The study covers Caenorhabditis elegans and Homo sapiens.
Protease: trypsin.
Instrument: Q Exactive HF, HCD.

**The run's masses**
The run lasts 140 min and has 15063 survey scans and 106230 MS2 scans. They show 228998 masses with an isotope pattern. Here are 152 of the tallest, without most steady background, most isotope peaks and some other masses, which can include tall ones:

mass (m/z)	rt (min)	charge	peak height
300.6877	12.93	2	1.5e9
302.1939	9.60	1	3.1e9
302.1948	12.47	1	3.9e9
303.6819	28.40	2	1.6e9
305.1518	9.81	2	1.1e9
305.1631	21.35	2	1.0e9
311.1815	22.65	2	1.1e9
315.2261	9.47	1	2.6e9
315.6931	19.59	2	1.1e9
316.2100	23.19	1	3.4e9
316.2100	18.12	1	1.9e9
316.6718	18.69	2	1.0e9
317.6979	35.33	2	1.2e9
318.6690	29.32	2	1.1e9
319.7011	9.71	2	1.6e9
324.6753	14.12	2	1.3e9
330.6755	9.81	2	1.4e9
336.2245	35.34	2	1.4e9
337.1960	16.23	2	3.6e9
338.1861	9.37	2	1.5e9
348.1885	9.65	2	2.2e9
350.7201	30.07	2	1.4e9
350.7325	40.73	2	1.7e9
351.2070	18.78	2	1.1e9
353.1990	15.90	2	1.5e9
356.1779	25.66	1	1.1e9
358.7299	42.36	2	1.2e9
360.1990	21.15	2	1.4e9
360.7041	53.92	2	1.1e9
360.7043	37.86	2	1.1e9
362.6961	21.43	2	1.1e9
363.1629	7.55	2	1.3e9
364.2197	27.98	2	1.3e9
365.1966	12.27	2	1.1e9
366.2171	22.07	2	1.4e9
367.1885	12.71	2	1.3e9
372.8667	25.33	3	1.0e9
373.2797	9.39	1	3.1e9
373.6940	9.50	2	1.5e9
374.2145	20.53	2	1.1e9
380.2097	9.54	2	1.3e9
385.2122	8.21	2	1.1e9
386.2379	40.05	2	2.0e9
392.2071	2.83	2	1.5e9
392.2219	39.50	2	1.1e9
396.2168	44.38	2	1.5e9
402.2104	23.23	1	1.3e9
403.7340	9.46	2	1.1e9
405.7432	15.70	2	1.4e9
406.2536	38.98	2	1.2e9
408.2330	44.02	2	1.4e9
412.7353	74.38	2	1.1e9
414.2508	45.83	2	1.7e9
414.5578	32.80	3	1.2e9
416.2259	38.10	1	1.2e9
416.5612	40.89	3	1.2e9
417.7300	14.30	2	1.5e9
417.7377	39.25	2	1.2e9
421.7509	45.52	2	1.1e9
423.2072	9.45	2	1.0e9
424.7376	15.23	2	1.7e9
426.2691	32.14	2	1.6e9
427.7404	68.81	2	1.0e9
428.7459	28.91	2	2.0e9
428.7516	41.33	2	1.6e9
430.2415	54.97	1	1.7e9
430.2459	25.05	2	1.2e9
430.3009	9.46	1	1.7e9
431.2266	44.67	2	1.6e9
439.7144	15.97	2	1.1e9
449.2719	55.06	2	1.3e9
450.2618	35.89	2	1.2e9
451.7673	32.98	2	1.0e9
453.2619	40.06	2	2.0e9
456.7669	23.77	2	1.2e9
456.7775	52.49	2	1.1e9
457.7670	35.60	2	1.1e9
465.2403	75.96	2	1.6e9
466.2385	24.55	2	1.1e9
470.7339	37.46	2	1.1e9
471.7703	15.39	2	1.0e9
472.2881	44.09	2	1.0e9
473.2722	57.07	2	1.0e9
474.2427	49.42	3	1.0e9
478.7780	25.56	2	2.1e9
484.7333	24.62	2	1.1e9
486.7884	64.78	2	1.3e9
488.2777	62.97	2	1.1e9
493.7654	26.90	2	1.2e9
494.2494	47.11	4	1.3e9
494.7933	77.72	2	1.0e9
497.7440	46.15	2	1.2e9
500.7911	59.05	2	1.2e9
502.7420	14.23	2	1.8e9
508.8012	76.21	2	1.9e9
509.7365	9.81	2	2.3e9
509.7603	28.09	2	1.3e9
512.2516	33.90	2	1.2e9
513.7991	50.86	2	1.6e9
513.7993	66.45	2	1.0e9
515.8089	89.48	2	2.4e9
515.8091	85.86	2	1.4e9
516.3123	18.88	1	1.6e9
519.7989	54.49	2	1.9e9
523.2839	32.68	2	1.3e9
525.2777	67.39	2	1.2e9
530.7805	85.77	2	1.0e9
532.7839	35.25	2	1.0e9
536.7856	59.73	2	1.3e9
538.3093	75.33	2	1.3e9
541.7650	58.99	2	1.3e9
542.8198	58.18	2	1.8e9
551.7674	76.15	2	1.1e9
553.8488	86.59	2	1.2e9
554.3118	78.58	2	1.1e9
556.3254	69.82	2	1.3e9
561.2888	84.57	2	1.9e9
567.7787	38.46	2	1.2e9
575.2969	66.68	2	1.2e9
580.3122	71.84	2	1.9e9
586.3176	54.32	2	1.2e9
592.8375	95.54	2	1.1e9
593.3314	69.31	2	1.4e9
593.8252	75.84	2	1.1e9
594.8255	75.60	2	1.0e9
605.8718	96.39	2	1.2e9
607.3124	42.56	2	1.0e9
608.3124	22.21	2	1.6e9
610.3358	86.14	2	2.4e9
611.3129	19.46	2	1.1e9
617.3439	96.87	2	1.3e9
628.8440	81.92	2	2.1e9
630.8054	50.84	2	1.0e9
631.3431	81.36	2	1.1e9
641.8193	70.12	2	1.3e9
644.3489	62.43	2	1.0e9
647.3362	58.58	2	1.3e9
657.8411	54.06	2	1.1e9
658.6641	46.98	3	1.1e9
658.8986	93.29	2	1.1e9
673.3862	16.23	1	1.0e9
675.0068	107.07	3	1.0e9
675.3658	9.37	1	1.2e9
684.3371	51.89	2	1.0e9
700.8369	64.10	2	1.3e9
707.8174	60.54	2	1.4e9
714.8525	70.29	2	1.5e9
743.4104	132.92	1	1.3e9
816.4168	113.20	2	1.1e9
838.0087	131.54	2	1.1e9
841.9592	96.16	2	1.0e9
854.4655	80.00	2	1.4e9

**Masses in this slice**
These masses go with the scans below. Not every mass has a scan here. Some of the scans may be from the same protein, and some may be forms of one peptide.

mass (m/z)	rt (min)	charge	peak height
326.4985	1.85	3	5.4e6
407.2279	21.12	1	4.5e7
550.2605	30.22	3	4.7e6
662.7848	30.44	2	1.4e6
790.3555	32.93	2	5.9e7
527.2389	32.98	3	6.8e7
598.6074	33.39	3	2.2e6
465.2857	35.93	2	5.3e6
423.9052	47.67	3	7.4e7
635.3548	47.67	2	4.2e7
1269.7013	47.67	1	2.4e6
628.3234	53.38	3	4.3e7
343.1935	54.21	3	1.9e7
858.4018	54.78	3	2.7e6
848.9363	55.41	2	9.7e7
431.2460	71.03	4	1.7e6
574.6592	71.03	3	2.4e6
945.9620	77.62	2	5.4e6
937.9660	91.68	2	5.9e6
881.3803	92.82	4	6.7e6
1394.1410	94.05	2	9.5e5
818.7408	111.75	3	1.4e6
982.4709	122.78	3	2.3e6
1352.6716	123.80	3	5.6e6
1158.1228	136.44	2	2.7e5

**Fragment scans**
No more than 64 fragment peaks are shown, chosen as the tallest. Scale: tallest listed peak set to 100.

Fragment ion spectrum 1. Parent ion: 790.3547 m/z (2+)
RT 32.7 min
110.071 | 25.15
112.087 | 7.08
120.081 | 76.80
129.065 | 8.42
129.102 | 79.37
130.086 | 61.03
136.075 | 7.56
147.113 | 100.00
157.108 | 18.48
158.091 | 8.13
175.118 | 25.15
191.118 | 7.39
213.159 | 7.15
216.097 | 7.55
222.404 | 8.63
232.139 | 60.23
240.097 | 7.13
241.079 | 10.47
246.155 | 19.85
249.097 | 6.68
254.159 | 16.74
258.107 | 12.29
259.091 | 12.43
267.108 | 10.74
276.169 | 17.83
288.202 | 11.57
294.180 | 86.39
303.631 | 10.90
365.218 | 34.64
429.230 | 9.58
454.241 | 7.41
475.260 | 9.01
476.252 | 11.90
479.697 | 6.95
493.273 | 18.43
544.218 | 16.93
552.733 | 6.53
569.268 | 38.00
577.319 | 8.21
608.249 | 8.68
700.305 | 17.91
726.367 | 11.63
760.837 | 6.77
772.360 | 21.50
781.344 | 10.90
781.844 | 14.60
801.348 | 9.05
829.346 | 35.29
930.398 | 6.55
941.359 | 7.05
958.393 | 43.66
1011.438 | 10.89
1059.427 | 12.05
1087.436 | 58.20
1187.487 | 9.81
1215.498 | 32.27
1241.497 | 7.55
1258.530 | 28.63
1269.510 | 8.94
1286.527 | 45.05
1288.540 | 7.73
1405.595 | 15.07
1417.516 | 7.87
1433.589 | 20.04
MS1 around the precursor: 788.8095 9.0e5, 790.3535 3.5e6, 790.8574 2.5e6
Peptide candidates:
1) RPAEDMEEEQAFK 0.99
Peak identities: 112.09 -> imm. R-NH3, 120.08 -> imm. F, 129.10 -> y1-H2O, 130.09 -> y1-NH3, 147.11 -> y1, 240.10 -> internal EQ-H2O, 241.08 -> internal EE-H2O, 254.16 -> b2, 258.11 -> internal EQ, 259.09 -> internal EE, 276.17 -> y2-H2O, 294.18 -> y2, 365.22 -> y3, 454.24 -> b4, 476.25 -> y4-NH3, 479.70 -> b8++, 493.27 -> y4, 544.22 -> b9++, 569.27 -> b5, 608.25 -> b10++, 700.31 -> b6, 781.34 -> precursor-H2O++, 781.84 -> precursor-NH3++, 801.35 -> a7, 829.35 -> b7, 930.40 -> a8, 941.36 -> b8-NH3, 958.39 -> b8, 1011.44 -> y8, 1087.44 -> b9, 1215.50 -> b10, 1258.53 -> a11, 1269.51 -> b11-NH3, 1286.53 -> b11, 1405.60 -> y12-H2O, 1433.59 -> b12

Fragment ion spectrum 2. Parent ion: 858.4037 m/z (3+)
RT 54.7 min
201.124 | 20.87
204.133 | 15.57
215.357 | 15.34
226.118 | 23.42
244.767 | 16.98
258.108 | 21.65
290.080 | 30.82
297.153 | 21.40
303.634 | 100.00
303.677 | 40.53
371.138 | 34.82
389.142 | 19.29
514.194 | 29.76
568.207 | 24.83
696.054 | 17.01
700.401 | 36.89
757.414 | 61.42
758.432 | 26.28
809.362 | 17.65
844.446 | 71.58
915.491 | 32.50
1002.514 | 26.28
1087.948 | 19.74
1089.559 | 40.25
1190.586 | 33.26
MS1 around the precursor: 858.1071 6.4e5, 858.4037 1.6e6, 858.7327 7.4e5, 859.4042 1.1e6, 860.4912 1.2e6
Peptide candidates:
1) EC[Carbamidomethyl]VAPHM[Oxidation]ADIGSVTSSASGPAQSVAK 0.90
Peak identities: 201.12 -> y2-NH3, 226.12 -> internal GPA, 290.08 -> b2, 297.15 -> internal PAQ, 371.14 -> b3-H2O, 389.14 -> b3, 514.19 -> b9++, 700.40 -> y7, 757.41 -> y8, 844.45 -> y9, 915.49 -> y10, 1002.51 -> y11, 1089.56 -> y12, 1190.59 -> y13

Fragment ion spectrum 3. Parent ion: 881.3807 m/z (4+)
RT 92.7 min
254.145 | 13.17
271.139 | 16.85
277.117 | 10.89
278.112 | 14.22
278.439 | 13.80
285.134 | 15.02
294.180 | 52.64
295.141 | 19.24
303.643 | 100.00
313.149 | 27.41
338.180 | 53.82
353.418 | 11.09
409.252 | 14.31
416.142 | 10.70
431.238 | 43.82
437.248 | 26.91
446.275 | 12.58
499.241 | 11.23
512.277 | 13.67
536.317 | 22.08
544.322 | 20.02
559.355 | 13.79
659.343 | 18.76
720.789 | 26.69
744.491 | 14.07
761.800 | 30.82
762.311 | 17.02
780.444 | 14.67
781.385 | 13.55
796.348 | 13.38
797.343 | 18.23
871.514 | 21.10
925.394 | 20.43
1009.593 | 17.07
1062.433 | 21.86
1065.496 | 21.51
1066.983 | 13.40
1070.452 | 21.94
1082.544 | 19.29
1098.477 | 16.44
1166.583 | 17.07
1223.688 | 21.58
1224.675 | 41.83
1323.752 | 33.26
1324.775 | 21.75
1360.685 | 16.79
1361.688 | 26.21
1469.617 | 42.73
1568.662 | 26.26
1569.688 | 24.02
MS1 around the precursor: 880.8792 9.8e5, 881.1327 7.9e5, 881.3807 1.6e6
Peptide candidates: no reliable match

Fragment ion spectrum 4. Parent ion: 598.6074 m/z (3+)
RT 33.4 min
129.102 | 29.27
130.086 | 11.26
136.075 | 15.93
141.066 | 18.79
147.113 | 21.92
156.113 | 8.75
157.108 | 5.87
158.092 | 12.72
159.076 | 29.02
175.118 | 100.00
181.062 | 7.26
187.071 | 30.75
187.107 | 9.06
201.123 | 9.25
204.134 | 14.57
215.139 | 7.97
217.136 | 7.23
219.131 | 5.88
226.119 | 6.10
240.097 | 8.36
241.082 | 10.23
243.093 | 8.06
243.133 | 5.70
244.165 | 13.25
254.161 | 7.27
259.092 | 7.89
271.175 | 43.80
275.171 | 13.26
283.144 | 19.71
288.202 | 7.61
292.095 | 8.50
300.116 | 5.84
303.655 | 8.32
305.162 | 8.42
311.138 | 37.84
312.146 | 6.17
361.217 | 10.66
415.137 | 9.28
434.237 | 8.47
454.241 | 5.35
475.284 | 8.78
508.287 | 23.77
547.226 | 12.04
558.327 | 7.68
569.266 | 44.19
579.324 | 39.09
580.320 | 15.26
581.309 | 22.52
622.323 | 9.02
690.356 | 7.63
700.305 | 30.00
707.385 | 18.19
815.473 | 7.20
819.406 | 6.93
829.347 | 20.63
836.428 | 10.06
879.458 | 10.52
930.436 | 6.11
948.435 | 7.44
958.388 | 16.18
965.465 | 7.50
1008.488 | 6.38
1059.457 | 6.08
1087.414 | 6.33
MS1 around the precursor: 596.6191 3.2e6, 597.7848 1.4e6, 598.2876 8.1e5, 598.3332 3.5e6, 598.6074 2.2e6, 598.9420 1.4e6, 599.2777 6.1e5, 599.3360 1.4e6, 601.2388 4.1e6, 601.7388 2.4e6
Relative to scan 1, the neutral mass is about 214.11 Da heavier. Shared peaks include that scan's b2, b4, b5, b6, b7 and b8. Shifted by that mass: scan 1's y1 to 361.22 (y2 here), y2 to 508.29 (y3 here), y3 to 579.32 (y4 here), y4 to 707.39 (y5 here).
Peptide candidates:
1) RPAEDMEEEQAFK[Carboxymethyl]R 0.75
2) something else 0.25
Peak identities: 157.11 -> y1-H2O, 158.09 -> y1-NH3, 175.12 -> y1, 254.16 -> b2, 361.22 -> y2, 454.24 -> b4, 508.29 -> y3, 569.27 -> b5, 579.32 -> y4, 690.36 -> y5-NH3, 700.31 -> b6, 707.39 -> y5, 819.41 -> y6-NH3, 829.35 -> b7, 836.43 -> y6, 948.44 -> y7-NH3, 958.39 -> b8, 965.47 -> y7

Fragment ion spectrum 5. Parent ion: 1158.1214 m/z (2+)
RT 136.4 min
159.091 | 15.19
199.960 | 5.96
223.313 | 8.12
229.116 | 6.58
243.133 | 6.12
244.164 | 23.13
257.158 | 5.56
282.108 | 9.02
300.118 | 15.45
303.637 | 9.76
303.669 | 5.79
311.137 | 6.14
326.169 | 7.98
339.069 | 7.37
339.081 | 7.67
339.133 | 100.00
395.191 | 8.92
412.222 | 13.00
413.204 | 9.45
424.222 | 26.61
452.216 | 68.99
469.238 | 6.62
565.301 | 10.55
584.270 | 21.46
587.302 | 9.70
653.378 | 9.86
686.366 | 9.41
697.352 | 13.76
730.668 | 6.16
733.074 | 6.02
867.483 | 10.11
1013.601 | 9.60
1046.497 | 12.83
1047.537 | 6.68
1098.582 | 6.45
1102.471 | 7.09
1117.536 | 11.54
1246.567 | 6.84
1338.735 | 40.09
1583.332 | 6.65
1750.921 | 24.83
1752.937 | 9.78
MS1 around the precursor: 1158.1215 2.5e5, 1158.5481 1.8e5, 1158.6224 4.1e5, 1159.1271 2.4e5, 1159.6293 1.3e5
Peptide candidates:
1) [Formyl]-YFILPDSLPLDTLLVDVEPK 0.40
2) something else 0.60
Peak identities: 229.12 -> internal LD, 244.16 -> y2, 282.11 -> internal PDS-H2O, 300.12 -> internal PDS, 311.14 -> a2, 326.17 -> internal LPD, 339.13 -> b2, 413.20 -> internal LPDS, 424.22 -> a3, 452.22 -> b3, 565.30 -> b4, 587.30 -> y5, 686.37 -> y6, 1013.60 -> y9, 1338.74 -> y12, 1750.92 -> y16

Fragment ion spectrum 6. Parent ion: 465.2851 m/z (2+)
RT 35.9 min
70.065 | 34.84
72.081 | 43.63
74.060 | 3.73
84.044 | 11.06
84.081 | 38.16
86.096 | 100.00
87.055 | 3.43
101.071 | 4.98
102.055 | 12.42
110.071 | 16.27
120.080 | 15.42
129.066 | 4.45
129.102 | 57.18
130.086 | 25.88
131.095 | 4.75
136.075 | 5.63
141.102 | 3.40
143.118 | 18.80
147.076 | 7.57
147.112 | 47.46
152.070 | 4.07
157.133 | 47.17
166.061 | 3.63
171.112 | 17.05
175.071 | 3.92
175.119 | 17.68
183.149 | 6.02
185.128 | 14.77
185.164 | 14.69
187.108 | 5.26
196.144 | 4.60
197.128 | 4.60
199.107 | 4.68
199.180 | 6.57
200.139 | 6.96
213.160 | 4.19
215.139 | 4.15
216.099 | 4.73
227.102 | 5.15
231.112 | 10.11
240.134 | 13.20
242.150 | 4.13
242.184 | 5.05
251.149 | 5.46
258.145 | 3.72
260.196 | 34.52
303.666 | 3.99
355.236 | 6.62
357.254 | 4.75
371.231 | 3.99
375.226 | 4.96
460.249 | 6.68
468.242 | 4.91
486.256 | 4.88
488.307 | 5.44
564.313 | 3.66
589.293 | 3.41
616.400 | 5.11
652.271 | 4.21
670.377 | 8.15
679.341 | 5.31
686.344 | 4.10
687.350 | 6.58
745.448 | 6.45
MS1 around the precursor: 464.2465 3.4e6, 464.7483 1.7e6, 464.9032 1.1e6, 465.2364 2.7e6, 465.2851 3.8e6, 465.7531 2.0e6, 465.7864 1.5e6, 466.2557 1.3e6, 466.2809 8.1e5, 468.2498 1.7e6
Peptide candidates:
1) ALEKIDLK 0.99
Peak identities: 84.04 -> imm. E-H2O, 84.08 -> imm. K-NH3, 86.10 -> imm. L/I, 102.06 -> imm. E, 129.10 -> y1-H2O, 130.09 -> y1-NH3, 147.11 -> y1, 157.13 -> a2, 185.13 -> b2, 242.18 -> y2-H2O, 260.20 -> y2, 371.23 -> internal LEK, 375.23 -> y3, 486.26 -> internal EKID, 488.31 -> y4, 616.40 -> y5, 670.38 -> b6, 745.45 -> y6
Probably co-isolated: GLAPEVADR/2 at m/z 464.24, with 171.11 -> b2, 175.12 -> y1, 242.15 -> b3, 460.25 -> y4, 468.24 -> b5, 589.29 -> y5, 686.34 -> y6

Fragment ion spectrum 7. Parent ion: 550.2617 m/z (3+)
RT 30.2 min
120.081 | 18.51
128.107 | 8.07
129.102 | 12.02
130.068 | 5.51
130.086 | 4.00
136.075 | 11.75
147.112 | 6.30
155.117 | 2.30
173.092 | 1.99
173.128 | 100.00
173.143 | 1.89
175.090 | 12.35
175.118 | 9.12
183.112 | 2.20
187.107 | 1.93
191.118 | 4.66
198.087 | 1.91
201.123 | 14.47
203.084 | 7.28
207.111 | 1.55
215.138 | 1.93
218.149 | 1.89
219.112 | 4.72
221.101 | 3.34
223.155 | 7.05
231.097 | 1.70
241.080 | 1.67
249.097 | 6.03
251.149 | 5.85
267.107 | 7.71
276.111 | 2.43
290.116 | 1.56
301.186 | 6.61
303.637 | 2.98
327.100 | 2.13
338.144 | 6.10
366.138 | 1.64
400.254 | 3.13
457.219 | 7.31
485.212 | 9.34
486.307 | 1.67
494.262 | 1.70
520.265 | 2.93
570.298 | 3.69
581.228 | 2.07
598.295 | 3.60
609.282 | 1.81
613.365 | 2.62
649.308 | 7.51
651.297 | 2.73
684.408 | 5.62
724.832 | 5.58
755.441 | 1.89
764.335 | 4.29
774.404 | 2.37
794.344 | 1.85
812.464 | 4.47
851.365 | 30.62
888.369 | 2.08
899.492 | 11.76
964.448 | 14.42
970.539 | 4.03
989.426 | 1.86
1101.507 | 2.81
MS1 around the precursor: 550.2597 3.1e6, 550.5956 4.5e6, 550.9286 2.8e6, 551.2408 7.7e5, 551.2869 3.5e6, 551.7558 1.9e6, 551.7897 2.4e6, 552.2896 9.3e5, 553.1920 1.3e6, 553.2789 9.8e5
Peptide candidates:
1) TVFAEHISDEC[Carbamidomethyl]K[Carbamidomethyl]R 0.75
2) something else 0.25
Peak identities: 120.08 -> imm. F, 173.13 -> a2, 175.12 -> y1, 183.11 -> b2-H2O, 191.12 -> internal FA-CO, 201.12 -> b2, 219.11 -> internal FA, 223.16 -> internal HI-CO, 249.10 -> internal EH-H2O, 251.15 -> internal HI, 267.11 -> internal EH, 338.14 -> internal AEH, 485.21 -> internal FAEH, 520.27 -> y3, 649.31 -> y4, 651.30 -> y10++, 724.83 -> y11++, 764.34 -> y5, 851.37 -> y6, 964.45 -> y7, 1101.51 -> y8

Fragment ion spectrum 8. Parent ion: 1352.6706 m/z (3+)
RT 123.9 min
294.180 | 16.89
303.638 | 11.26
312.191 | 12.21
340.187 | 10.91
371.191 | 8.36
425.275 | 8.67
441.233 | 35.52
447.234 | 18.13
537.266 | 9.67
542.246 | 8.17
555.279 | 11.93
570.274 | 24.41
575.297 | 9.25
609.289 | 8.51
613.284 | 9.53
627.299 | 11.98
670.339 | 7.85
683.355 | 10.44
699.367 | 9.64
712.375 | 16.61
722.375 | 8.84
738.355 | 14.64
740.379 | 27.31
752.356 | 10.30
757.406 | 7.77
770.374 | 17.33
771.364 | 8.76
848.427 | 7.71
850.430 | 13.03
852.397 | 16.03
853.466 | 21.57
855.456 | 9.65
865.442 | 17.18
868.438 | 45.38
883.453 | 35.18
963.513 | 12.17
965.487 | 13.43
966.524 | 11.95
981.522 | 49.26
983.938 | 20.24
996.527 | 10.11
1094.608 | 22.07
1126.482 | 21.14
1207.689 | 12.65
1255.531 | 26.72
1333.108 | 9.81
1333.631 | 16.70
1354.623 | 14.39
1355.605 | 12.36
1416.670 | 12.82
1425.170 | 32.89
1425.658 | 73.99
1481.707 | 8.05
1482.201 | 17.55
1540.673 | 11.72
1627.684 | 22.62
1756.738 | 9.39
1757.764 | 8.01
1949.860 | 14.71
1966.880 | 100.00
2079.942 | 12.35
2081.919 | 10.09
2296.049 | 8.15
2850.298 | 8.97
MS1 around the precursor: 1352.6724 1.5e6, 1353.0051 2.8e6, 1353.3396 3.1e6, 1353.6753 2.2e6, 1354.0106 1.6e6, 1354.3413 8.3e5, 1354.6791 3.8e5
Peptide candidates:
1) IIPTLEEGLQLPSPTATSQLPLESDAVEC[Carbamidomethyl]LN[Deamidated]YQHYK 0.45
2) something else 0.55
Peak identities: 294.18 -> internal IPT-H2O, 312.19 -> internal IPT, 340.19 -> internal PLE, 371.19 -> internal PTAT, 425.28 -> b4, 441.23 -> internal PTLE, 447.23 -> y3, 542.25 -> internal PLESD, 555.28 -> internal PSPTAT, 570.27 -> internal PTLEE, 575.30 -> y4, 613.28 -> internal PLESDA, 627.30 -> internal PTLEEG, 738.36 -> y5, 853.47 -> b8, 983.94 -> y16++, 1094.61 -> b10, 1126.48 -> y8, 1207.69 -> b11, 1255.53 -> y9, 1333.11 -> y23++, 1354.62 -> y10, 1416.67 -> y25-NH3++, 1425.17 -> y25++, 1425.66 -> y11, 1481.71 -> y26++, 1482.20 -> y26++ isotope, 1540.67 -> y12, 1627.68 -> y13, 1756.74 -> y14, 1949.86 -> y16-NH3, 1966.88 -> y16, 2079.94 -> y17

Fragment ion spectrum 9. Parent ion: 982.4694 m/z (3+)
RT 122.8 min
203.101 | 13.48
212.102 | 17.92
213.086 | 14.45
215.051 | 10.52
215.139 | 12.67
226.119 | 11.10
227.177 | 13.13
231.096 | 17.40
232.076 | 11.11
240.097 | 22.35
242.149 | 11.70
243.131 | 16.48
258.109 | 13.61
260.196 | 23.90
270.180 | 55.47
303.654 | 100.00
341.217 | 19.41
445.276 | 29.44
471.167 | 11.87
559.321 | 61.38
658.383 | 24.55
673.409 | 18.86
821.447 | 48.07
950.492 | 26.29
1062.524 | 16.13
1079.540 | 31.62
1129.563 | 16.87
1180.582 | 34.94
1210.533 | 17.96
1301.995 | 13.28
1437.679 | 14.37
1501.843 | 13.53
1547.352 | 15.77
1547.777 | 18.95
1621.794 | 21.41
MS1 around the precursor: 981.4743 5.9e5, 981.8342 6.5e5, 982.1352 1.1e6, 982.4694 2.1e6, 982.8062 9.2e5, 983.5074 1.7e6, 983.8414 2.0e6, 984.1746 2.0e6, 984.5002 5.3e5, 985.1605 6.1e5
Peptide candidates:
1) GVLAC[Carbamidomethyl]LDGYM[Oxidation]NIALEQTEEYVNGQLK with an M+1 precursor 0.90
2) GVLAC[Carbamidomethyl]LDGYM[Oxidation]N[Deamidated]IALEQTEEYVNGQLK 0.10
Either deamidation, or the instrument picked a heavier isotope.
Peak identities (top candidate): 203.10 -> internal TE-CO, 213.09 -> internal TE-H2O, 215.14 -> internal LE-CO, 231.10 -> internal TE, 232.08 -> internal AC[Carbamidomethyl], 240.10 -> internal EQ-H2O, 242.15 -> internal QL, 243.13 -> internal LE, 258.11 -> internal EQ, 260.20 -> y2, 270.18 -> b3, 341.22 -> b4, 445.28 -> y4, 559.32 -> y5, 658.38 -> y6, 821.45 -> y7, 950.49 -> y8, 1079.54 -> y9, 1180.58 -> y10, 1210.53 -> b11, 1437.68 -> y12, 1621.79 -> y14

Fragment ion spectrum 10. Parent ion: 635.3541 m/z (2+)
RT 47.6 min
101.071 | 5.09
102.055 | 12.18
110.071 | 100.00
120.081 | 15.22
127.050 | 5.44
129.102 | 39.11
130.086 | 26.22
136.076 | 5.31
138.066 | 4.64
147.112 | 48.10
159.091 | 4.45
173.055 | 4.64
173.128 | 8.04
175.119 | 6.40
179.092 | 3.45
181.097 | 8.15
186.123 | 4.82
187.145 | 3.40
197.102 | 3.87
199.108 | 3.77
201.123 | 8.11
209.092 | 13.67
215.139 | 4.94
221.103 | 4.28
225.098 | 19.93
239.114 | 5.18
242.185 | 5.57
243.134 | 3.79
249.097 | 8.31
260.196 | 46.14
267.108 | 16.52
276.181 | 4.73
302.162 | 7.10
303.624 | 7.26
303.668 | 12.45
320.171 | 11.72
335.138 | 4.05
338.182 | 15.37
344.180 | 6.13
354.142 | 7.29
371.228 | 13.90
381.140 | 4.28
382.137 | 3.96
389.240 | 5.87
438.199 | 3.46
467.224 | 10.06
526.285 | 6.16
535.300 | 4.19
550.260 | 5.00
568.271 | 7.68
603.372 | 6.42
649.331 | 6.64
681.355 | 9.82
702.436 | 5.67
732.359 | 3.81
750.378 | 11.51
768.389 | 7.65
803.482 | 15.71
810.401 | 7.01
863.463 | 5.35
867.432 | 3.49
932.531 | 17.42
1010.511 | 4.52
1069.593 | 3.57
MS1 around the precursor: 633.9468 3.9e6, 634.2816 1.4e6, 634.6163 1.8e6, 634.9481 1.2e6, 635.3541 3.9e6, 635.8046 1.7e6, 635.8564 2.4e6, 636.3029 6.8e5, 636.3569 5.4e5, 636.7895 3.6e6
Peptide candidates:
1) LSHETVTIELK 0.99
Peak identities: 102.06 -> imm. E, 110.07 -> imm. H, 129.10 -> y1-H2O, 130.09 -> y1-NH3, 147.11 -> y1, 173.13 -> a2, 187.15 -> internal TI-CO, 197.10 -> internal SH-CO, 201.12 -> b2, 215.14 -> internal TI, 225.10 -> internal SH, 239.11 -> internal HE-CO, 242.19 -> y2-H2O, 243.13 -> internal IE, 249.10 -> internal HE-H2O, 260.20 -> y2, 267.11 -> internal HE, 320.17 -> b3-H2O, 338.18 -> b3, 344.18 -> internal TIE, 354.14 -> internal SHE, 371.23 -> y3-H2O, 389.24 -> y3, 467.22 -> b4, 526.29 -> y9-H2O++, 535.30 -> y9++, 550.26 -> b5-H2O, 568.27 -> b5, 603.37 -> y5, 649.33 -> b6-H2O, 702.44 -> y6, 750.38 -> b7-H2O, 768.39 -> b7, 803.48 -> y7, 863.46 -> b8-H2O, 932.53 -> y8, 1010.51 -> b9, 1069.59 -> y9

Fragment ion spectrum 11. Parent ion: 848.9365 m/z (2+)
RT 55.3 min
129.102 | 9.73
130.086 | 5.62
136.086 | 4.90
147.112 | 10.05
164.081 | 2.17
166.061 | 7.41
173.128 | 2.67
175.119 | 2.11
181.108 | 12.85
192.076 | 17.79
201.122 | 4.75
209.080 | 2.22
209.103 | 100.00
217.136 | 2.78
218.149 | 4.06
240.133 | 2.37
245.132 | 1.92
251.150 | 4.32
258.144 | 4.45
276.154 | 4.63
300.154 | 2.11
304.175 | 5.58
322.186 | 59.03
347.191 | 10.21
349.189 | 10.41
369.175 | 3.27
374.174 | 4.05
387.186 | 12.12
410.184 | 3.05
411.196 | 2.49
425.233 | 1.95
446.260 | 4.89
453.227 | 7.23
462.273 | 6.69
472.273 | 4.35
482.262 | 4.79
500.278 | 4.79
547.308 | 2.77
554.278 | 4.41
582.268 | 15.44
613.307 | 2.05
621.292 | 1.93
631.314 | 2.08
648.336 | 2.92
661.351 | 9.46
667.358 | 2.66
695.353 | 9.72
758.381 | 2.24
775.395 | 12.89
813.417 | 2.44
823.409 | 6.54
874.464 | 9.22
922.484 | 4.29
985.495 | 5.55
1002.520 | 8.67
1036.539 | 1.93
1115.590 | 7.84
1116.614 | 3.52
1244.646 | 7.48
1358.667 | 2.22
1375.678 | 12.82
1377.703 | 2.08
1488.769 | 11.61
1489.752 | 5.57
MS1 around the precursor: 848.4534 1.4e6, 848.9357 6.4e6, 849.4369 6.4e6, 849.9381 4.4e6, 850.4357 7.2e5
Peptide candidates:
1) AHLMEIQVNGGTVAEK 0.99
Peak identities: 129.10 -> y1-H2O, 130.09 -> y1-NH3, 147.11 -> y1, 173.13 -> internal TV-CO, 181.11 -> a2, 201.12 -> internal TV, 209.10 -> b2, 217.14 -> internal LM-CO, 245.13 -> internal LM, 251.15 -> internal HL, 258.14 -> y2-H2O, 276.15 -> y2, 300.15 -> internal VAE, 304.18 -> b3-H2O, 322.19 -> b3, 347.19 -> y3, 374.17 -> internal LME, 425.23 -> a4, 446.26 -> y4, 453.23 -> b4, 547.31 -> y5, 554.28 -> a5, 582.27 -> b5, 661.35 -> y7, 667.36 -> a6, 695.35 -> b6, 775.40 -> y8, 813.42 -> y15++, 823.41 -> b7, 874.46 -> y9, 922.48 -> b8, 985.50 -> y10-NH3, 1002.52 -> y10, 1244.65 -> y12, 1358.67 -> y13-NH3, 1375.68 -> y13, 1488.77 -> y14

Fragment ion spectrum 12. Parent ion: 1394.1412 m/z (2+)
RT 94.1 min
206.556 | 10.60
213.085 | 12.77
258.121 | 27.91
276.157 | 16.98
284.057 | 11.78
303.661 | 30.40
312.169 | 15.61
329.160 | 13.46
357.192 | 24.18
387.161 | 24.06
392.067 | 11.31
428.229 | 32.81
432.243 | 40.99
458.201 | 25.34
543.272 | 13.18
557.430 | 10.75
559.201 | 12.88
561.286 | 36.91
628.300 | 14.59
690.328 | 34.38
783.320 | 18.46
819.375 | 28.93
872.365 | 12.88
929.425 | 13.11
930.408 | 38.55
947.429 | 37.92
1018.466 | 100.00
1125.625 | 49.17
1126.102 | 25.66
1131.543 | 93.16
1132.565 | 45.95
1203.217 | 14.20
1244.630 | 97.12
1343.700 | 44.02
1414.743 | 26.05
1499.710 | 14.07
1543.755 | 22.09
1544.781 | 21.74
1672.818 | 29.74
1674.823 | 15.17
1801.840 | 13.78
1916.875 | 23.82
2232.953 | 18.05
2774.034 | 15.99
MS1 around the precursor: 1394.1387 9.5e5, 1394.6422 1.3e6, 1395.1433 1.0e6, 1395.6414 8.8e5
Peptide candidates:
1) VAWAEADENEEEAVILAQEEEGVEK 0.99
Peak identities: 258.12 -> internal AW, 276.16 -> y2, 329.16 -> internal AWA, 357.19 -> b3, 428.23 -> b4, 432.24 -> y4, 458.20 -> internal AWAE, 543.27 -> y5-H2O, 561.29 -> y5, 628.30 -> b6, 690.33 -> y6, 819.38 -> y7, 872.37 -> b8, 929.43 -> y8-H2O, 930.41 -> y8-NH3, 947.43 -> y8, 1018.47 -> y9, 1131.54 -> y10, 1244.63 -> y11, 1343.70 -> y12, 1414.74 -> y13, 1543.76 -> y14, 1672.82 -> y15, 1801.84 -> y16

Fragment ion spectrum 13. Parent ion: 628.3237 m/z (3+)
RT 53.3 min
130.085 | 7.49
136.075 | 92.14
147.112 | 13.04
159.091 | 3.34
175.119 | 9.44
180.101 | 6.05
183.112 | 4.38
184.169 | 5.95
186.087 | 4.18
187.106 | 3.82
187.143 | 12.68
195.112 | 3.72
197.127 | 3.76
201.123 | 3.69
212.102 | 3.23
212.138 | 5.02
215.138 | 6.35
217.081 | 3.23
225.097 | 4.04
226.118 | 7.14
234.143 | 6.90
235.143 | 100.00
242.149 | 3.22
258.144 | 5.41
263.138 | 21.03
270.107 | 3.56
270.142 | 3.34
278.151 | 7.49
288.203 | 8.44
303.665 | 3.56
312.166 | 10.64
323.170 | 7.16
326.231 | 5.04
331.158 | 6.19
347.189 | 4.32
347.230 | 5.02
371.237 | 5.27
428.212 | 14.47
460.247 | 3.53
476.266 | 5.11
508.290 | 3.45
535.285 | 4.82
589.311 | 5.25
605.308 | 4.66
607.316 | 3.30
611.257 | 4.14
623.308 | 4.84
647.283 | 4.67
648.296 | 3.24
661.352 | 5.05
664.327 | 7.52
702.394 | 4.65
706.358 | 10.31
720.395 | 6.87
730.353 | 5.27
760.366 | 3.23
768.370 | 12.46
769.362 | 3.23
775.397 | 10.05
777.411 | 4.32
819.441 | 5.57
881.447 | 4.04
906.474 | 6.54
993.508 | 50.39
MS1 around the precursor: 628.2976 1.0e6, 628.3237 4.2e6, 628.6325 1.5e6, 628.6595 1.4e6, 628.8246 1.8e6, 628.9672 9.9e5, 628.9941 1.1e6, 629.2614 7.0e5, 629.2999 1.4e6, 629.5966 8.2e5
Peptide candidates:
1) K[Carboxymethyl]AHLMEIQVNGGTVAEK 0.35
2) something else 0.65
Peak identities: 130.09 -> y1-NH3, 147.11 -> y1, 258.14 -> b2, 347.19 -> y3, 508.29 -> b4, 661.35 -> y7, 768.37 -> b6, 775.40 -> y8, 881.45 -> b7

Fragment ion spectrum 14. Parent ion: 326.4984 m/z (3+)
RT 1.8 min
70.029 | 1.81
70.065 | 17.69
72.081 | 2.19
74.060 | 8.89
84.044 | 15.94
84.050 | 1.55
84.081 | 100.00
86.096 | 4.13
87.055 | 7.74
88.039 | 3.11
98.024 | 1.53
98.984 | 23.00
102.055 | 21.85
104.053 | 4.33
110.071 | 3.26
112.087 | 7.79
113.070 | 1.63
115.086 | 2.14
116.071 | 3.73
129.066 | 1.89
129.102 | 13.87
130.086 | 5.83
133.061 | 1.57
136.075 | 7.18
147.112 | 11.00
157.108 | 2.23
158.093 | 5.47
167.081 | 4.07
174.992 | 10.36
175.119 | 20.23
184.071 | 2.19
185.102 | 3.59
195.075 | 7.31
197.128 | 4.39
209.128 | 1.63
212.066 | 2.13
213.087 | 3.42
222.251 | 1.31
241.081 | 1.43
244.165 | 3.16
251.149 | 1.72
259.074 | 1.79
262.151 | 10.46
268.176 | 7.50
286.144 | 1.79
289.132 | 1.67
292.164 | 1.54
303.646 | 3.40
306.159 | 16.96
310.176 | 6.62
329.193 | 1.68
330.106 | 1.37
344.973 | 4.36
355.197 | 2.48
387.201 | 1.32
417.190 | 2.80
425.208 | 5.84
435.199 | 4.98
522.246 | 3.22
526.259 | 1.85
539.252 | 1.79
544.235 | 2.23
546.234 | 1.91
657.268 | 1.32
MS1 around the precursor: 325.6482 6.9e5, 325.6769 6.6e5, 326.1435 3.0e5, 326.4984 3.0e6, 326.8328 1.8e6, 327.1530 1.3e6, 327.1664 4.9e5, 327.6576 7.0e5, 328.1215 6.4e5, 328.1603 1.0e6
Peptide candidates:
1) KREEEMR 0.65
2) something else 0.35
Peak identities: 84.04 -> imm. E-H2O, 84.08 -> imm. K-NH3, 102.06 -> imm. E, 104.05 -> imm. M, 112.09 -> imm. R-NH3, 157.11 -> y1-H2O, 158.09 -> y1-NH3, 175.12 -> y1, 268.18 -> b2-NH3, 289.13 -> y2-NH3, 306.16 -> y2, 417.19 -> y3-H2O, 435.20 -> y3, 526.26 -> b4-NH3, 546.23 -> y4-H2O

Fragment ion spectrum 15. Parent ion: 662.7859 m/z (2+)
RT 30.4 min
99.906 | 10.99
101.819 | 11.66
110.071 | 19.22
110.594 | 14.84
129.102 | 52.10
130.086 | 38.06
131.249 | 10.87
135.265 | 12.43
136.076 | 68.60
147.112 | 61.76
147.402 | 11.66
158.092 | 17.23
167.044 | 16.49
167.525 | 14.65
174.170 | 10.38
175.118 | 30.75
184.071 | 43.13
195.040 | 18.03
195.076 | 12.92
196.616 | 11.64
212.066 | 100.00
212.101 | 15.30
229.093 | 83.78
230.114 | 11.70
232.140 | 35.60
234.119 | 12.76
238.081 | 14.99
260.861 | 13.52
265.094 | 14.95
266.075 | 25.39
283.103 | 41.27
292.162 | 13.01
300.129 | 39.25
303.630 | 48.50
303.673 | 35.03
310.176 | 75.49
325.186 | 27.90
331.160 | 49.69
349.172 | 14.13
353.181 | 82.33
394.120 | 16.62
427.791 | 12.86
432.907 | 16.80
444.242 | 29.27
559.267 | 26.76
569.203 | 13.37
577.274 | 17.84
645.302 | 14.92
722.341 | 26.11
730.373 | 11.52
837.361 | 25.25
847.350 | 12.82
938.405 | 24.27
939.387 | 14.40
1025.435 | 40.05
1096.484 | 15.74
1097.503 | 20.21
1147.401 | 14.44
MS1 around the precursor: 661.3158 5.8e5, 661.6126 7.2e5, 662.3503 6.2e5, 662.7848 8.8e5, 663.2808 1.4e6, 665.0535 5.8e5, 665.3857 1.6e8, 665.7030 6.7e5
Peptide candidates: no reliable match

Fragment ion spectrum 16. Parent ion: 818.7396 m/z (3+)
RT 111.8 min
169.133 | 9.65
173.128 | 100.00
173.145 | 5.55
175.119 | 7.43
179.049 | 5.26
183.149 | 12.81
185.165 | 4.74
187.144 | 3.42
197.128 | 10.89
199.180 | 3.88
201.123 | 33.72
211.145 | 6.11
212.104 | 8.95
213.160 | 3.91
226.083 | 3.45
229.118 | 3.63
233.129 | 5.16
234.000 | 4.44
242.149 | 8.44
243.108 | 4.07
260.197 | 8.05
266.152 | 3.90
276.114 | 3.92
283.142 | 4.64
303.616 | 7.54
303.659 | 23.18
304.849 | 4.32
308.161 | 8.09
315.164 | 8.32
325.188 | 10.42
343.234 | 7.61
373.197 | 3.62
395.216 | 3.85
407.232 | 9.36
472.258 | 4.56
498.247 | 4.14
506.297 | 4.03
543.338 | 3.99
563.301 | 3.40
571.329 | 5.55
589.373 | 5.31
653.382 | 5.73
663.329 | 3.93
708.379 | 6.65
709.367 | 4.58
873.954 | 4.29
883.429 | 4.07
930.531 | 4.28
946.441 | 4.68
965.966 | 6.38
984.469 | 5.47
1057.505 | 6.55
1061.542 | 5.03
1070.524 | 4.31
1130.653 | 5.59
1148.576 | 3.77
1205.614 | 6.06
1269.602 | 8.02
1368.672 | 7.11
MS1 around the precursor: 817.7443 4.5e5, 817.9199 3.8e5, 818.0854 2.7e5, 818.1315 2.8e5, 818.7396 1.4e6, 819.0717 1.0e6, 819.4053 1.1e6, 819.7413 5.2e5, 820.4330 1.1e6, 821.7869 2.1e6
Peptide candidates:
1) SINPLGGFVHYGEVTN[Deamidated]DFVM[Oxidation]LK 0.85
2) something else 0.15
Peak identities: 173.13 -> a2, 183.15 -> internal PL-CO, 201.12 -> b2, 211.15 -> internal PL, 212.10 -> internal NP, 229.12 -> internal EV, 260.20 -> y2, 315.16 -> b3, 325.19 -> internal INP, 343.23 -> y3-CH4SO, 407.23 -> y3, 472.26 -> internal PLGGF, 506.30 -> y4, 589.37 -> y5-CH4SO, 883.43 -> y7, 984.47 -> y8, 1070.52 -> y19++, 1148.58 -> y10-CH4SO, 1269.60 -> y11, 1368.67 -> y12-CH4SO

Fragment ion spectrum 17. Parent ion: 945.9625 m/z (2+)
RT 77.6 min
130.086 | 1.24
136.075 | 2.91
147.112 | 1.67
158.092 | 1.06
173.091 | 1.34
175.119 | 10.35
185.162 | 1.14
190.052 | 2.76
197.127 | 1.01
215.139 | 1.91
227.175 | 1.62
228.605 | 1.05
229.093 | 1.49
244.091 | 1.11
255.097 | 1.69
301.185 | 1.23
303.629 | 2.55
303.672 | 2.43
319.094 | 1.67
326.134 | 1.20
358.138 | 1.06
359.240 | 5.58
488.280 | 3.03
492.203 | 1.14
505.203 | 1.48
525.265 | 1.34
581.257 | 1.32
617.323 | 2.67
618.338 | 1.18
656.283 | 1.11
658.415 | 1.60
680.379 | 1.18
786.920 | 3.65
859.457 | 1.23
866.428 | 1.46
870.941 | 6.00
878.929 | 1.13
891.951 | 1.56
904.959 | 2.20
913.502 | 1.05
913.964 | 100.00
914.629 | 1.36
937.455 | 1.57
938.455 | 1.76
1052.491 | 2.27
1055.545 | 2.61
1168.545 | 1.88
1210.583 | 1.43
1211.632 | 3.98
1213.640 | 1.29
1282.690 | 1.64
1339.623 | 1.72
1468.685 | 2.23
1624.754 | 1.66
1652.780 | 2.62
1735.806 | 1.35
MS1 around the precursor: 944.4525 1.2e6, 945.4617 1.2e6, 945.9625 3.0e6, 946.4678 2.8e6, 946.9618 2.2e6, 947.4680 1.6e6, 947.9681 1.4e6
Peptide candidates:
1) [Acetyl]-M[Oxidation]EATTAGVGRLEEEALR 0.90
Peak identities: 158.09 -> y1-NH3, 175.12 -> y1, 190.05 -> b1, 255.10 -> b2-CH4SO, 319.09 -> b2, 326.13 -> b3-CH4SO, 359.24 -> y3, 488.28 -> y4, 617.32 -> y5, 656.28 -> b7-CH4SO, 786.92 -> y15++, 859.46 -> y7, 913.96 -> precursor-CH4SO++, 937.46 -> precursor-NH3++, 1055.55 -> y9-NH3, 1211.63 -> y11-NH3, 1282.69 -> y12-NH3, 1468.69 -> b14-CH4SO

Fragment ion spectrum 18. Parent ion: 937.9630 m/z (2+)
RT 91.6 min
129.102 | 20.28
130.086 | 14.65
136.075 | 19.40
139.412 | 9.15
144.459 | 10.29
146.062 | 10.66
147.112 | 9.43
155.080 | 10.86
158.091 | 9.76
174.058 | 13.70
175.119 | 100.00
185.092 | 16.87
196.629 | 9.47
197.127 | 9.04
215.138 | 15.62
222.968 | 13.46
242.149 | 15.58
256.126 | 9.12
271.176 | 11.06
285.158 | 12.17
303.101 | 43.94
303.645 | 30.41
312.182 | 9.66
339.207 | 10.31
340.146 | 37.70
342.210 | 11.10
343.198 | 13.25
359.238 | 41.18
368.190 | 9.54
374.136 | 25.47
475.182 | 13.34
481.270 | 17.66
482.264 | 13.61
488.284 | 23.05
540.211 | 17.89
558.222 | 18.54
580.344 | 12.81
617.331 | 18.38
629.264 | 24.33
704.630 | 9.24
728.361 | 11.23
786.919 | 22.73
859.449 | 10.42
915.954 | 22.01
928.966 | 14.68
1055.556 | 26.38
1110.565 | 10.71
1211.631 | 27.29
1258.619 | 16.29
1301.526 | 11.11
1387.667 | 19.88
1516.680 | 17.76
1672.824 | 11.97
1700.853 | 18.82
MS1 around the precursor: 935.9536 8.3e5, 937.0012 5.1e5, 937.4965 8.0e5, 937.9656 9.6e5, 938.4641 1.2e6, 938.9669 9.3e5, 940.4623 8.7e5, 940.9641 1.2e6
Against scan 17, the neutral mass is about 16.00 Da lighter. The peaks in common include that scan's y1, y3, y4, y5, y7 and y15++. Shifted by that mass: that scan's b1 to 174.06, b2 to 303.10.
Peptide candidates:
1) [Acetyl]-MEATTAGVGRLEEEALR 0.99
Peak identities: 146.06 -> a1, 158.09 -> y1-NH3, 174.06 -> b1, 175.12 -> y1, 271.18 -> y2-NH3, 285.16 -> internal AGVG, 303.10 -> b2, 342.21 -> y3-NH3, 359.24 -> y3, 374.14 -> b3, 475.18 -> b4, 488.28 -> y4, 558.22 -> b5-H2O, 617.33 -> y5, 629.26 -> b6-H2O, 728.36 -> y6-H2O, 786.92 -> y15++, 859.45 -> y7, 928.97 -> precursor-H2O++, 1055.56 -> y9-NH3, 1211.63 -> y11-NH3, 1258.62 -> b12, 1387.67 -> b13, 1516.68 -> b14

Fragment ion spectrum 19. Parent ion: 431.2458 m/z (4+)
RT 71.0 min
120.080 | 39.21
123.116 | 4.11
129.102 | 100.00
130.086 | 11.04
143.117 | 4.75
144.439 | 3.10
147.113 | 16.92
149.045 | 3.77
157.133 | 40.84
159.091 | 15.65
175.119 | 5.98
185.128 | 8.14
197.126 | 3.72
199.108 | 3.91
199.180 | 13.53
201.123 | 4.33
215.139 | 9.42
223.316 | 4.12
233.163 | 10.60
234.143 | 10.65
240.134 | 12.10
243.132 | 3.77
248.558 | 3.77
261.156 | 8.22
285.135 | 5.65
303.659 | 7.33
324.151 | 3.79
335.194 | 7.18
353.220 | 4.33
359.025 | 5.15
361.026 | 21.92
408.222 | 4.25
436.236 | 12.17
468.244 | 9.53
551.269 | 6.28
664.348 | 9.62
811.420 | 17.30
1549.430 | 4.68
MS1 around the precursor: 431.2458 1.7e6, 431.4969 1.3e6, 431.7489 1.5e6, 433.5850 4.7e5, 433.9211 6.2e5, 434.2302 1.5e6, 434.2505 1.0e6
Peptide candidates:
1) ALEKIDLKFIDTTSK 0.99
Peak identities: 120.08 -> imm. F, 129.10 -> y1-H2O, 130.09 -> y1-NH3, 147.11 -> y1, 157.13 -> a2, 185.13 -> b2, 234.14 -> y2, 335.19 -> y3, 436.24 -> y4, 551.27 -> y5, 664.35 -> y6, 811.42 -> y7

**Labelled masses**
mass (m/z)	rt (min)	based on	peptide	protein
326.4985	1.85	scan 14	KREEEMR (uncertain)	-
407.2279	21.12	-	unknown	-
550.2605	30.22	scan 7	TVFAEHISDEC[Carbamidomethyl]K[Carbamidomethyl]R (uncertain)	RPL3, if the peptide is right
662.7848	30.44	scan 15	unknown	-
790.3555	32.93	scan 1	RPAEDMEEEQAFK	HNRNPK
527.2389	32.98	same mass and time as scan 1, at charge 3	RPAEDMEEEQAFK	HNRNPK
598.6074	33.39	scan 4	RPAEDMEEEQAFK[Carboxymethyl]R (uncertain)	HNRNPK, if the peptide is right
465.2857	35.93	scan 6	ALEKIDLK	RPL3
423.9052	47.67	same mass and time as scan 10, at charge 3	LSHETVTIELK	SNRPD1
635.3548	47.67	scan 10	LSHETVTIELK	SNRPD1
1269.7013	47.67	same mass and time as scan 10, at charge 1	LSHETVTIELK	SNRPD1
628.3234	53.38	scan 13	K[Carboxymethyl]AHLMEIQVNGGTVAEK (only a guess)	RPL3, if the peptide is right
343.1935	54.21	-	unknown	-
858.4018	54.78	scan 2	EC[Carbamidomethyl]VAPHM[Oxidation]ADIGSVTSSASGPAQSVAK	RRP12
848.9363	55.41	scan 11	AHLMEIQVNGGTVAEK	RPL3
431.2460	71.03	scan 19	ALEKIDLKFIDTTSK	RPL3
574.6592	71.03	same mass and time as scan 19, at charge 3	ALEKIDLKFIDTTSK	RPL3
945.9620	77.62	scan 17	[Acetyl]-M[Oxidation]EATTAGVGRLEEEALR	CCDC12
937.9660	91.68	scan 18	[Acetyl]-MEATTAGVGRLEEEALR	CCDC12
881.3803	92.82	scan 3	unknown	-
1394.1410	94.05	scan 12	VAWAEADENEEEAVILAQEEEGVEK	DDRGK1
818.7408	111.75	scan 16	SINPLGGFVHYGEVTN[Deamidated]DFVM[Oxidation]LK	RPL3
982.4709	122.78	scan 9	GVLAC[Carbamidomethyl]LDGYM[Oxidation]NIALEQTEEYVNGQLK with an M+1 precursor	LSM6
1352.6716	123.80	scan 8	IIPTLEEGLQLPSPTATSQLPLESDAVEC[Carbamidomethyl]LN[Deamidated]YQHYK (only a guess)	HNRNPK, if the peptide is right
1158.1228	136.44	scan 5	[Formyl]-YFILPDSLPLDTLLVDVEPK (only a guess)	SNRPD1, if the peptide is right

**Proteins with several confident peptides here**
- Scans 6, 11, 16 and 19: 4 peptides of Large ribosomal subunit protein uL3 (RPL3, P39023, Homo sapiens). These scans cover residues 178-193, 313-334 and 359-373 of its 403 residues. Scans 7 and 13 may belong here too.